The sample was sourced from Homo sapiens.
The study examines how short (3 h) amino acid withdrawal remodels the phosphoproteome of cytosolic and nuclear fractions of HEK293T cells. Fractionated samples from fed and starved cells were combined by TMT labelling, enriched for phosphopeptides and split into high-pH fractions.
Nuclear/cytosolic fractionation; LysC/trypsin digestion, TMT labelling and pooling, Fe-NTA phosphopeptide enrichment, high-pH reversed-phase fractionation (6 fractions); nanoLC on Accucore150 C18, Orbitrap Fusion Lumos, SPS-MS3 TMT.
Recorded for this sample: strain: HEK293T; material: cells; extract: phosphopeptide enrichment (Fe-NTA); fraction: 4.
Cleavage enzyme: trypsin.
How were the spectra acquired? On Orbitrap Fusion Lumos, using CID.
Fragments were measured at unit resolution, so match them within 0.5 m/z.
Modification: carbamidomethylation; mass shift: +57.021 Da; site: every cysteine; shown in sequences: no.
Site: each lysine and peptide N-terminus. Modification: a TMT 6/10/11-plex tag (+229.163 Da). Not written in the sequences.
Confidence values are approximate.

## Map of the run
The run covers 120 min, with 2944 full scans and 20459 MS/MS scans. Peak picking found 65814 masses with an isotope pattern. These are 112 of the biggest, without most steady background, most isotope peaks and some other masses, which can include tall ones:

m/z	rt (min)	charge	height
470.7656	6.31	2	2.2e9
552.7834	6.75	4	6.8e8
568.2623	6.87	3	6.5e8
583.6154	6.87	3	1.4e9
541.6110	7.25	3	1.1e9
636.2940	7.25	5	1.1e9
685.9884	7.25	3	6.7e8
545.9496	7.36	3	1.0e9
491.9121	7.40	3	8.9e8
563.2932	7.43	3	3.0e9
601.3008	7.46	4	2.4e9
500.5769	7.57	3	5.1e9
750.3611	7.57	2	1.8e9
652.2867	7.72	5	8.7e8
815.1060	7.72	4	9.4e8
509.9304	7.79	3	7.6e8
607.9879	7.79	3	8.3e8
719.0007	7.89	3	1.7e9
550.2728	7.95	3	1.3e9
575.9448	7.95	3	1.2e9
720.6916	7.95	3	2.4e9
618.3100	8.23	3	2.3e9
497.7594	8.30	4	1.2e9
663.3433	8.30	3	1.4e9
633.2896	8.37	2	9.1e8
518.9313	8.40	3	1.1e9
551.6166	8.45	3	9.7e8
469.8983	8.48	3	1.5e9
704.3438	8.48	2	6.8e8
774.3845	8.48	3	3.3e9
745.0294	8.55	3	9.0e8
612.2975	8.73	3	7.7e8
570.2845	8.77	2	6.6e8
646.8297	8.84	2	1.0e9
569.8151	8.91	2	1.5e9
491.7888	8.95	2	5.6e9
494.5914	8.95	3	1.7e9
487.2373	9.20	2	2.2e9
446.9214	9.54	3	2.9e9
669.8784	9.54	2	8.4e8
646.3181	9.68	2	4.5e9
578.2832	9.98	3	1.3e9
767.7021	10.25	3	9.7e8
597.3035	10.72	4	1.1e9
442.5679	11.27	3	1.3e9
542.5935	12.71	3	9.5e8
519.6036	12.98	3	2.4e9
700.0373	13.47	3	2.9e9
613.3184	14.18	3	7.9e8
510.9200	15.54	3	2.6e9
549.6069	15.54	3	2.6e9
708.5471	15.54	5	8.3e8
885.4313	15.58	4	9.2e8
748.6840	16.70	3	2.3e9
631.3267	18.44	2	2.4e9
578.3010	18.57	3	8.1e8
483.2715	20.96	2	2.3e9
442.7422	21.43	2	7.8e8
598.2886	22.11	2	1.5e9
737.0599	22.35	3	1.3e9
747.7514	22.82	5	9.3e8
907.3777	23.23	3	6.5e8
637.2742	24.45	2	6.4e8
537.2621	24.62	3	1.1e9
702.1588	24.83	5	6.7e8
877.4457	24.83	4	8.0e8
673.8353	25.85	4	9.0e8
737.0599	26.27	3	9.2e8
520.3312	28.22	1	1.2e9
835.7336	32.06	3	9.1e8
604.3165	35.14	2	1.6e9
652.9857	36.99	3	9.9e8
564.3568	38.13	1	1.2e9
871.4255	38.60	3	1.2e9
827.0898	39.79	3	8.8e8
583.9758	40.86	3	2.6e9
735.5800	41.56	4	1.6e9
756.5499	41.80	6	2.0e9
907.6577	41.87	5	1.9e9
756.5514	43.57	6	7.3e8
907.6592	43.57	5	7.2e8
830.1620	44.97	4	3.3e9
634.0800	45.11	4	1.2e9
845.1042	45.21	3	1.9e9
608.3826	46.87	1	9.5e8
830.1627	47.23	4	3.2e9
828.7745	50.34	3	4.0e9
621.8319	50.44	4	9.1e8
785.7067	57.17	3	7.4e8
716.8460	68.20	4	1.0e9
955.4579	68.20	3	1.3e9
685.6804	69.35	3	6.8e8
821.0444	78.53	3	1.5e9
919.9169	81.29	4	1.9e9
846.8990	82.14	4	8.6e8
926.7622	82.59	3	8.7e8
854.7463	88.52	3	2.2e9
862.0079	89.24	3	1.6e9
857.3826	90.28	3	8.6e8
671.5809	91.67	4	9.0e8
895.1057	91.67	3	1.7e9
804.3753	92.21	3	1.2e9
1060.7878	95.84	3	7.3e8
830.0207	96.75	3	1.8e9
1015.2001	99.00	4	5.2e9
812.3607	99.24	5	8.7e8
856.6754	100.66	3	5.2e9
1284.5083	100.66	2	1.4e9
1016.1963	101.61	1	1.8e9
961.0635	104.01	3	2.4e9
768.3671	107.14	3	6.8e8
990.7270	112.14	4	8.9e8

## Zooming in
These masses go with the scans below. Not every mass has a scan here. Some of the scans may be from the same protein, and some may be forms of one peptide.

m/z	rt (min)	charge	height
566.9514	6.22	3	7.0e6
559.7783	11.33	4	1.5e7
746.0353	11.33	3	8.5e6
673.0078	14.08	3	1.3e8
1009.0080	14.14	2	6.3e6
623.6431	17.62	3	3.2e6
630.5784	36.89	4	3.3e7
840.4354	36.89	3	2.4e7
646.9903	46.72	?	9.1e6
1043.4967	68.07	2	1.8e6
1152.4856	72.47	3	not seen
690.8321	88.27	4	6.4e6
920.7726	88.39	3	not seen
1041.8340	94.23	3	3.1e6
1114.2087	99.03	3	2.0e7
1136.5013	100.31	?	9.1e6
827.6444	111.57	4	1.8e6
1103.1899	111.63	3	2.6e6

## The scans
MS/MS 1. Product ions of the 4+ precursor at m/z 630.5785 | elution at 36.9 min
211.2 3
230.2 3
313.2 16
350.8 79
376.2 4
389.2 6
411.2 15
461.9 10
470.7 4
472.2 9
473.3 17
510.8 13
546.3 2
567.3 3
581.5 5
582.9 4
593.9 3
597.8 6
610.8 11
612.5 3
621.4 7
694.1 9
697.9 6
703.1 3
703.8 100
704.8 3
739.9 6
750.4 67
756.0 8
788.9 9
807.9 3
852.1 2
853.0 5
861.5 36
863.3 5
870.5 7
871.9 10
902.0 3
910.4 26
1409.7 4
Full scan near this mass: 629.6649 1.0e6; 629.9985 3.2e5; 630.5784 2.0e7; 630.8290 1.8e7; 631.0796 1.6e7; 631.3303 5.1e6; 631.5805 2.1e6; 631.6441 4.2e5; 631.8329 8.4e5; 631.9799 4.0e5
Peak labels: y1 at 376.2 | y2 at 473.3 | y4^2 at 350.8 | y6^2 at 472.2 | y8^2 at 593.9 | y10^2 at 694.1 | y11^2 at 750.4 | y12^2 at 807.9 | y13^2 at 871.9 | y16^3 at 703.8 | b1 at 411.2 | b3 at 621.4 | b4^2 at 389.2 | b6^2 at 510.8 | b7^2 at 567.3 | b11^2 at 788.9 | b12^2 at 853.0 | b13^2 at 910.4 | y3-NH3 at 612.5 | b6-H3PO4^2 at 461.9 | b8-H3PO4^2 at 582.9 | b11-H3PO4^2 at 739.9 | b13-H3PO4^2 at 861.5
Candidate: T(ph)PLRQDLEANEQDARPK [99%]
Protein: Isoform 3 of Ligand-dependent corepressor (LCOR, Q96JN0-3)

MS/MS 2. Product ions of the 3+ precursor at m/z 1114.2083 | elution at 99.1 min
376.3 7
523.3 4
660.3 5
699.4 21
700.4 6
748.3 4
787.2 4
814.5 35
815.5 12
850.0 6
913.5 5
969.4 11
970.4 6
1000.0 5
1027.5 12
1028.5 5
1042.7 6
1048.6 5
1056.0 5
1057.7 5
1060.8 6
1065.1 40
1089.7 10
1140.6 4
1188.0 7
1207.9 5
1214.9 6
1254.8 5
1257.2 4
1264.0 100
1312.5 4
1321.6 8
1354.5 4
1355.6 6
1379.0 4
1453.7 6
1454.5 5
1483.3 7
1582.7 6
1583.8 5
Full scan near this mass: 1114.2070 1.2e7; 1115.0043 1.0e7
Peak labels: y1 at 376.3 | y4 at 699.4 | y5 at 814.5 | y6 at 913.5 | y7 at 1027.5 | y8 at 1140.6 | b4 at 660.3 | b10 at 1355.6 | b21^2 at 1264.0 | b25^2 at 1483.3 | b22-H2O^2 at 1312.5 | b22^2 or b23-H3PO4^2 at 1321.6 | y4 13C at 700.4 | y7 13C at 1028.5
Candidate: AEDN(deam)QS(ph)ISAEVESGDTQELNVDPLLK [65%] or AEDNQS(ph)ISAEVESGDTQELNVDPLLK with an M+1 precursor [10%] or AEDNQSIS(ph)AEVESGDTQELNVDPLLK with an M+1 precursor [10%]
Protein: Isoform 3 of Ligand-dependent corepressor (LCOR, Q96JN0-3)

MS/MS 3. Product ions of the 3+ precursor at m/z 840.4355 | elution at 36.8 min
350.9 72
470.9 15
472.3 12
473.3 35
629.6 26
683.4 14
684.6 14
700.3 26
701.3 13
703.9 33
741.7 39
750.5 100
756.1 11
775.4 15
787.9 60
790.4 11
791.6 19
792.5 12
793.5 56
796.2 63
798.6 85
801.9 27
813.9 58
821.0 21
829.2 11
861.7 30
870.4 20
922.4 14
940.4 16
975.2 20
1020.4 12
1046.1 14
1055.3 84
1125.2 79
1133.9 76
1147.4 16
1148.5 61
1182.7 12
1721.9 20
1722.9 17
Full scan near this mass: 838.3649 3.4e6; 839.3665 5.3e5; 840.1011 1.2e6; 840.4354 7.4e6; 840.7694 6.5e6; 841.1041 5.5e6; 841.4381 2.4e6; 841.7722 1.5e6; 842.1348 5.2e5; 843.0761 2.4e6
The same neutral mass as scan 1, in a different charge state and at about the same time. Shared peaks include scan 1's y2, y4^2, y6^2, y11^2 and y16^3.
Peak labels: y2 at 473.3 | y4 at 700.3 | y4^2 at 350.9 | y6^2 at 472.3 | y11^2 at 750.5 | y16^2 at 1055.3 | y16^3 at 703.9 | b6 at 1020.4 | y16-H2O^2 at 1046.1 | b6-H3PO4 at 922.4 | b13-H3PO4 at 1721.9 | b13-H3PO4^2 at 861.7 | b15-H3PO4^2 at 975.2 | y3 or y9^2 at 629.6 | b15^3 or y4-NH3 at 683.4 | y4 13C at 701.3 | b13-H3PO4 13C at 1722.9
Candidate: T(ph)PLRQDLEANEQDARPK [90%]
Protein: Isoform 3 of Ligand-dependent corepressor (LCOR, Q96JN0-3)

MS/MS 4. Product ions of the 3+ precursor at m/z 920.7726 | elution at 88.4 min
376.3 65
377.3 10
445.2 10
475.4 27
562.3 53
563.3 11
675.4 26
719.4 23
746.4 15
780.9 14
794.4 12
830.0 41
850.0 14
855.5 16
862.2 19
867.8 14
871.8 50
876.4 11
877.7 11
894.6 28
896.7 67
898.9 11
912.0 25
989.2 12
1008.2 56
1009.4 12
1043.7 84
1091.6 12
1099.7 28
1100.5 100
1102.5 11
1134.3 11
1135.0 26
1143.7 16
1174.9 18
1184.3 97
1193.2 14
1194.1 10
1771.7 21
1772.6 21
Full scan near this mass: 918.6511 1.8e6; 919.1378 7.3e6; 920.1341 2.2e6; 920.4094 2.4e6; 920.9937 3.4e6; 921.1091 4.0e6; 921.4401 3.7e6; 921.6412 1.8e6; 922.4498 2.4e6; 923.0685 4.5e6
Peak labels: y1 at 376.3 | y2 at 475.4 | y3 at 562.3 | y4 at 675.4 | y5 at 746.4 | y8 at 1102.5 | b10 at 1100.5 | b14^2 at 794.4 | b15^2 at 830.0 | b16 at 1771.7 | b18^2 at 1008.2 | b19^2 at 1043.7 | b21^2 at 1143.7 | b15-H3PO4^2 at 780.9 | b16-H2O^2 at 877.7 | b17-H3PO4^2 at 894.6 | b22-H2O^2 at 1184.3 | a7 at 719.4 | b21-H2O^2 or b21-NH3^2 at 1135.0 | b22^2 or y21-H2O^2 at 1193.2 | y1 13C at 377.3 | y3 13C at 563.3 | b16 13C at 1772.6
Candidate: AGGAGFGT(ph)DGDDQEAINEAISVK [90%]
Protein: NAD-dependent protein deacetylase sirtuin-1 (SIRT1, Q96EB6)

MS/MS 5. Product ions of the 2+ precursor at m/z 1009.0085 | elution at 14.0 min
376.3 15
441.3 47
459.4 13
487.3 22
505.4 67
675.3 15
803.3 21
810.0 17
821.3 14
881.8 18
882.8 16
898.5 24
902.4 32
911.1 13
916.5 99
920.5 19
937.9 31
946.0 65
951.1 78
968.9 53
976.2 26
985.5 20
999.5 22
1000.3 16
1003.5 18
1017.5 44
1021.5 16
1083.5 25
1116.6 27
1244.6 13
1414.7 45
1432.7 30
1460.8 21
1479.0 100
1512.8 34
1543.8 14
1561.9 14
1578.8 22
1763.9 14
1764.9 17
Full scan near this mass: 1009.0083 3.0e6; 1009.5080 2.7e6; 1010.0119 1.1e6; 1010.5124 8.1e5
Peak labels: y1 at 376.3 | y2 at 505.4 | y6 at 916.5 | y7 at 1017.5 | y8 at 1116.6 | y9 at 1244.6 | y11 at 1479.0 | b12 at 1512.8 | b13^2 at 821.3 | y2-H2O at 487.3 | y6-H2O at 898.5 | y7-H2O at 999.5 | y11-H2O at 1460.8 | y13-H3PO4^2 at 810.0 | b3-H3PO4 at 441.3 | b5-H3PO4 at 675.3 | b6-H3PO4 at 803.3 | b7-H3PO4 at 902.4 | b8-H3PO4 at 1003.5 | b8-H2O at 1083.5 | b12-H3PO4 at 1414.7 | b13-H3PO4 at 1543.8
Candidate: AAS(ph)PHQVTPQADEK [99%]
Protein: Histone-lysine N-methyltransferase, H3 lysine-36 specific (NSD1, Q96L73)

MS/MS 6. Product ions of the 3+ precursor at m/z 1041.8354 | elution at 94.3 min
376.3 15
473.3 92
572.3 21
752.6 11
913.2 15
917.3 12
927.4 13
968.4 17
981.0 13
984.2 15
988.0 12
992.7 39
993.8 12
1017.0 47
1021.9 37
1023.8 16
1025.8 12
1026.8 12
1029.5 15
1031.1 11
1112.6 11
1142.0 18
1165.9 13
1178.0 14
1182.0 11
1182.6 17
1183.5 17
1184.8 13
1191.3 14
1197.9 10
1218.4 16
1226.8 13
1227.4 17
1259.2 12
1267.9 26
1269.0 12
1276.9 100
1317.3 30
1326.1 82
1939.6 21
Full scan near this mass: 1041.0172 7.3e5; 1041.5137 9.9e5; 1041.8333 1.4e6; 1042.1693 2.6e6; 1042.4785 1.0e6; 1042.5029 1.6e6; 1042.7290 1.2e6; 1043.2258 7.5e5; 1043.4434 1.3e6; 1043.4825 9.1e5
Peak labels: y1 at 376.3 | y2 at 473.3 | y3 at 572.3 | y9 at 1184.8 | b7 at 927.4 | b15 at 1939.6 | b21^2 at 1276.9 | b22^2 at 1326.1 | b20-H3PO4^2 at 1178.0 | b22-H2O^2 at 1317.3 | y19-NH3^2 or y19-H2O^2 at 1183.5 | b20-H2O^2 or b20-NH3^2 at 1218.4 | b20^2 or b21-H3PO4^2 at 1227.4
Candidate: GPELDSVMNS(ph)ENDELN(deam)GVNQVVPK [70%] or GPELDSVMNS(ph)EN(deam)DELNGVNQVVPK [10%] or GPELDSVMN(deam)S(ph)ENDELNGVNQVVPK [10%]
Protein: Histone-lysine N-methyltransferase, H3 lysine-36 specific (NSD1, Q96L73)

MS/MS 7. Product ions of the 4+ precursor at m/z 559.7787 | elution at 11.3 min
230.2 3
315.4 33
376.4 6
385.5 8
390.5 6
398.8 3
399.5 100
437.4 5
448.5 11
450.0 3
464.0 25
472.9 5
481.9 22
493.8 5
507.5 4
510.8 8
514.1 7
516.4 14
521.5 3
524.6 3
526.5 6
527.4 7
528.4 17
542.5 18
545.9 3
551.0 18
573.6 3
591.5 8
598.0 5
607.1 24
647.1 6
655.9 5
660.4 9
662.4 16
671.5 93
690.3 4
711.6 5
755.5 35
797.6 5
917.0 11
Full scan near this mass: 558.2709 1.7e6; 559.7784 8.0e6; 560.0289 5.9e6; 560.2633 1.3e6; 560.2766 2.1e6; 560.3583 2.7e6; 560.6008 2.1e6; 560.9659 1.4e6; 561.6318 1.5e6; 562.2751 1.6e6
Peak labels: y1 at 376.4 | y3^2 at 315.4 | y5^2 at 448.5 | y9^2 at 591.5 | y10^2 at 655.9 | b4 at 660.4 | b6^2 at 464.0 | b7^2 at 528.4 | b11^2 at 671.5 | y9-H3PO4^2 at 542.5 | y10-H3PO4^2 at 607.1 | b11-H2O^2 at 662.4 | b13-H3PO4^2 at 755.5 | b5^2 or y5-H3PO4^2 at 399.5
Candidate: EITSHEEGGGDVS(ph)PRK [99%]
Protein: Isoform 3 of Ligand-dependent corepressor (LCOR, Q96JN0-3)

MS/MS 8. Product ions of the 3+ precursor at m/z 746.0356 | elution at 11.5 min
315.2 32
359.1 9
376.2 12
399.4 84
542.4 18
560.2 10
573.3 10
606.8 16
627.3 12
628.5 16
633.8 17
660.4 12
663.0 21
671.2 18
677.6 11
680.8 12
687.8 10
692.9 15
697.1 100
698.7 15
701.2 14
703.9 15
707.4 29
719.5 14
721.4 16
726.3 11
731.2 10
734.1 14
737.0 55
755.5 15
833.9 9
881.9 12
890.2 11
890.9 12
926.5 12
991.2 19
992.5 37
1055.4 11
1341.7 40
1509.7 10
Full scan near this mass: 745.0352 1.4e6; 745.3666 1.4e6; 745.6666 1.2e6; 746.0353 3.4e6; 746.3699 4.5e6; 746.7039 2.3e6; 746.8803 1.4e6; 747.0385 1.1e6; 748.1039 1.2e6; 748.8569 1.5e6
The same neutral mass as scan 7, at another charge and at about the same time. The peaks in common include that scan's b4, y1 and y3^2.
Peak labels: y1 at 376.2 | y3^2 at 315.2 | b1 at 359.1 | b3 at 573.3 | b4 at 660.4 | b6 at 926.5 | b7 at 1055.4 | b11 at 1341.7 | y6-H2O at 992.5 | y9-H3PO4^2 at 542.4 | y10-H3PO4^2 at 606.8 | y14-H3PO4^2 at 833.9 | b13-H3PO4 at 1509.7 | b13-H3PO4^2 at 755.5 | b15-H3PO4^2 at 881.9 | b5^2 or y5-H3PO4^2 at 399.4 | b11^2 or y11-H3PO4^2 at 671.2
Candidate: EITSHEEGGGDVS(ph)PRK [99%]
Protein: Isoform 3 of Ligand-dependent corepressor (LCOR, Q96JN0-3)

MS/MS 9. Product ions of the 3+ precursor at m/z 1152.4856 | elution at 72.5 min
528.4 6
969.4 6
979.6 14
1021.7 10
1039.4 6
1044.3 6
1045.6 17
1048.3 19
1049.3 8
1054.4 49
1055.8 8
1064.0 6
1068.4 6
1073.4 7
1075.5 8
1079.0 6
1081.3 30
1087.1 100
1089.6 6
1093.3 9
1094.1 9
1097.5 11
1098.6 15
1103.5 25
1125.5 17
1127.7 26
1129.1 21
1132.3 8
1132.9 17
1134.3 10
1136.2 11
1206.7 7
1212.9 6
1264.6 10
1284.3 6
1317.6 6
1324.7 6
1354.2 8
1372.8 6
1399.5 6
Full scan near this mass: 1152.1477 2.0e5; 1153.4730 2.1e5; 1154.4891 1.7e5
Peak labels: nothing assigned
Candidate: unidentified

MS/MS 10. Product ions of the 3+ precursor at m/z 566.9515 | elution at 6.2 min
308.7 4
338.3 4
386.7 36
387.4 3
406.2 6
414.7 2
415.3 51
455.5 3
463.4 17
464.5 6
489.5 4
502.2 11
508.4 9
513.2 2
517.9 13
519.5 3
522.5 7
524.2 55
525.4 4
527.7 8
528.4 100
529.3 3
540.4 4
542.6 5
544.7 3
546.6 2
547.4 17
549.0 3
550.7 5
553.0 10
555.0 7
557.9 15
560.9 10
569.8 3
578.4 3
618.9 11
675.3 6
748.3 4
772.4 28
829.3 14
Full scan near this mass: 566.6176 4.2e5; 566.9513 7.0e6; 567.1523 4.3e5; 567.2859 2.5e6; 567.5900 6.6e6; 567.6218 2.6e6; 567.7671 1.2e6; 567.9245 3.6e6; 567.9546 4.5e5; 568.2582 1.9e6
Peak labels: y2 at 463.4 | y3 at 578.4 | y4 at 675.3 | y5 at 772.4 | y5^2 at 386.7 | y8^2 at 542.6 | b9^2 at 618.9 | y9-H3PO4^2 at 557.9 | b6-H3PO4^2 at 415.3 | b9-H3PO4^2 at 569.8 | y2 13C at 464.5
Candidate: RTEGSS(ph)PPDSK [85%] or RTEGS(ph)SPPDSK [15%]
The fragments leave the site open.
Protein: Isoform 3 of Ligand-dependent corepressor (LCOR, Q96JN0-3)

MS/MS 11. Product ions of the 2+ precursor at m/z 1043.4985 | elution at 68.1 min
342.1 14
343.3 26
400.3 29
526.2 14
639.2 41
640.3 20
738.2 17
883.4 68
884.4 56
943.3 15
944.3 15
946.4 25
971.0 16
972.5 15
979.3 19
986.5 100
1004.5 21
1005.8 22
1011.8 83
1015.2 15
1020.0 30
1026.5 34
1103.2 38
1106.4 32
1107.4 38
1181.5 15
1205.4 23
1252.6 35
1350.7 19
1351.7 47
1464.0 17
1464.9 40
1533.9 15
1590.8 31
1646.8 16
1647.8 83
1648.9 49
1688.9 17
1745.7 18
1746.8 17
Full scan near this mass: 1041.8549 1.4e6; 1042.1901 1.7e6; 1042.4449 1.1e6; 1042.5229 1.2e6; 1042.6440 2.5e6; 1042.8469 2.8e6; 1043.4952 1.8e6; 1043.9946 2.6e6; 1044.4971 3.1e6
Peak labels: y3 at 342.1 | y10 at 1106.4 | y14^2 at 738.2 | b1 at 343.3 | b7 at 883.4 | b12 at 1350.7 | b13 at 1464.0 | y16 or b15-H3PO4 at 1646.8
Candidate: LPATAAEPEAAVIS(ph)NGEH [85%]
Protein: Hydroxymethylglutaryl-CoA synthase, cytoplasmic (HMGCS1, Q01581)

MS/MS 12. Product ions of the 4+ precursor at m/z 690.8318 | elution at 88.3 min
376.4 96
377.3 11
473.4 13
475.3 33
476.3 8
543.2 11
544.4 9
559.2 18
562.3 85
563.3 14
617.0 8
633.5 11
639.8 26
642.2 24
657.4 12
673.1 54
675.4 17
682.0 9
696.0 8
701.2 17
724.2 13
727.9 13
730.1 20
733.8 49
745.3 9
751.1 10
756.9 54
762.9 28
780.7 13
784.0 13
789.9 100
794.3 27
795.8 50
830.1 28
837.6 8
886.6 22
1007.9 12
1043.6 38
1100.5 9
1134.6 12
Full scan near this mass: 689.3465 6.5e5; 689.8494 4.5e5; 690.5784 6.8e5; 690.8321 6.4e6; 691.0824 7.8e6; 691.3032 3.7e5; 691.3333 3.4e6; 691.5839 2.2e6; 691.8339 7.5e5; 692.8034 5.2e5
The same neutral mass as scan 4, at another charge and at about the same time. The peaks in common include scan 4's b14^2, b15^2, b19^2, y1, y2, y3 and y4.
Peak labels: y1 at 376.4 | y2 at 475.3 | y3 at 562.3 | y4 at 675.4 | b5 at 543.2 | b14^2 at 794.3 | b15^2 at 830.1 | b16^2 at 886.6 | b19^2 at 1043.6 | b11-H3PO4^2 at 559.2 | b12-H3PO4^2 at 617.0 | b14-H3PO4^2 at 745.3 | b16-H3PO4^2 at 837.6 | b21-H2O^2 at 1134.6 | b18^2 or y16^2 at 1007.9 | y1 13C at 377.3 | y2 13C at 476.3 | y3 13C at 563.3
Candidate: AGGAGFGT(ph)DGDDQEAINEAISVK [90%]
Protein: NAD-dependent protein deacetylase sirtuin-1 (SIRT1, Q96EB6)

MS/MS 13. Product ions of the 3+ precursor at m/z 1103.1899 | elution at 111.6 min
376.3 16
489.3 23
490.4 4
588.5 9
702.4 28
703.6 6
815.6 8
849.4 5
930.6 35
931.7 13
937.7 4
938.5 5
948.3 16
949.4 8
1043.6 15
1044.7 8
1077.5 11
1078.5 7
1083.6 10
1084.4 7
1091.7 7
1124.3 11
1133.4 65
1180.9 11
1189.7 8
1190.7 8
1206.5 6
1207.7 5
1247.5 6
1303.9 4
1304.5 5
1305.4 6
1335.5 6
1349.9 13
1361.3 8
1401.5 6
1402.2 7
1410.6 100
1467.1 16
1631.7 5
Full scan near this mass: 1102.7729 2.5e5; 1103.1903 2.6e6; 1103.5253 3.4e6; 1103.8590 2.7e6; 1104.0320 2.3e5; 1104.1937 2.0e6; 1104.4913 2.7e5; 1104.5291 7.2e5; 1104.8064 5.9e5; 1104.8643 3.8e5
Peak labels: y1 at 376.3 | y2 at 489.3 | y3 at 588.5 | y5 at 815.6 | y6 at 930.6 | y7 at 1043.6 | b5 at 849.4 | b6 at 948.3 | b7 at 1077.5 | b8 at 1206.5 | b9 at 1335.5 | b11 at 1631.7 | b16^2 at 1133.4 | b17^2 at 1189.7 | b18^2 at 1247.5 | b21^2 at 1410.6 | b22^2 at 1467.1 | b21-H3PO4^2 at 1361.3 | y4 or b4 at 702.4 | b16-H2O^2 or b16-NH3^2 at 1124.3 | y2 13C at 490.4 | y6 13C at 931.7 | b6 13C at 949.4 | y7 13C at 1044.7 | b7 13C at 1078.5
Candidate: VDEEFVEEET(ph)DNEENFIDLNVLK [99%]
Protein: Intraflagellar transport protein 57 homolog (IFT57, Q9NWB7)

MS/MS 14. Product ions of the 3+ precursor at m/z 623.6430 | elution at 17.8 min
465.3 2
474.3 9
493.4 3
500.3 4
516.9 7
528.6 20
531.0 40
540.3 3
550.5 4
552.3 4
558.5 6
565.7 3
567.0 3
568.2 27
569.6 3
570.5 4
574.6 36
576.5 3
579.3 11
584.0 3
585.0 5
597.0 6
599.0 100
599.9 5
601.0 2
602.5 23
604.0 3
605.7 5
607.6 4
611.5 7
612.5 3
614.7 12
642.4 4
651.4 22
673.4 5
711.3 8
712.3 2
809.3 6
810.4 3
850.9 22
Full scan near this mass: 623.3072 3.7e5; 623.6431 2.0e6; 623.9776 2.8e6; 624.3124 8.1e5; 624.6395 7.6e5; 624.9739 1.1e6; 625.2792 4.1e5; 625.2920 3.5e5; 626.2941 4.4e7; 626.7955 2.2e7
Peak labels: y7 at 809.3 | y12^2 at 651.4 | b3 at 568.2 | b7^2 at 474.3 | b8^2 at 531.0 | b9^2 at 579.3 | a3 at 540.3 | y12-H3PO4^2 or y11^2 at 602.5 | y7-H3PO4 or y13-NH3^2 at 711.3 | y7 13C at 810.4
Candidate: NSHPPANLPTPAS(ph)TR [50%] or NSHPPANLPTPAST(ph)R [30%] or NSHPPANLPT(ph)PASTR [10%]
The fragments leave the site open.
Protein: Isoform 3 of Ligand-dependent corepressor (LCOR, Q96JN0-3)

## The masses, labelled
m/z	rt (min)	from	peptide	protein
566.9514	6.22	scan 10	RTEGSS(ph)PPDSK (site uncertain)	LCOR
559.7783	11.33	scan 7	EITSHEEGGGDVS(ph)PRK	LCOR
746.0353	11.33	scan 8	EITSHEEGGGDVS(ph)PRK	LCOR
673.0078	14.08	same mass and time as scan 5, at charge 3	AAS(ph)PHQVTPQADEK	NSD1
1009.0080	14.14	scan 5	AAS(ph)PHQVTPQADEK	NSD1
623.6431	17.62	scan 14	NSHPPANLPTPAS(ph)TR (site uncertain)	LCOR
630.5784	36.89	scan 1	T(ph)PLRQDLEANEQDARPK	LCOR
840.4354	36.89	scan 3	T(ph)PLRQDLEANEQDARPK	LCOR
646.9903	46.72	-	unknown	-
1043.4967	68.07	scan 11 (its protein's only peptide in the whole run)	LPATAAEPEAAVIS(ph)NGEH	HMGCS1 (rests on one peptide)
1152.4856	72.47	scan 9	unknown	-
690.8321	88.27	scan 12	AGGAGFGT(ph)DGDDQEAINEAISVK	SIRT1
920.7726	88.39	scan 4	AGGAGFGT(ph)DGDDQEAINEAISVK	SIRT1
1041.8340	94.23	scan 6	GPELDSVMNS(ph)ENDELN(deam)GVNQVVPK (uncertain)	NSD1
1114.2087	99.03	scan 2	AEDN(deam)QS(ph)ISAEVESGDTQELNVDPLLK (modification uncertain)	LCOR
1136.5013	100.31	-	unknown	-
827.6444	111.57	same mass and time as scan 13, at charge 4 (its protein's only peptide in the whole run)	VDEEFVEEET(ph)DNEENFIDLNVLK	IFT57 (rests on one peptide)
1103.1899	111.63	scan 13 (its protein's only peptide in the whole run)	VDEEFVEEET(ph)DNEENFIDLNVLK	IFT57 (rests on one peptide)

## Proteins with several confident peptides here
- Scans 1, 2, 3, 7, 8, 10 and 14: 5 peptides of Isoform 3 of Ligand-dependent corepressor (LCOR, Q96JN0-3). These scans cover residues 375-391, 571-586, 723-748, 1294-1308 and 1401-1411 of its 1557 residues.
- Scans 5 and 6: 2 peptides of Histone-lysine N-methyltransferase, H3 lysine-36 specific (NSD1, Q96L73). These scans cover residues 1134-1157 and 2469-2482 of its 2696 residues.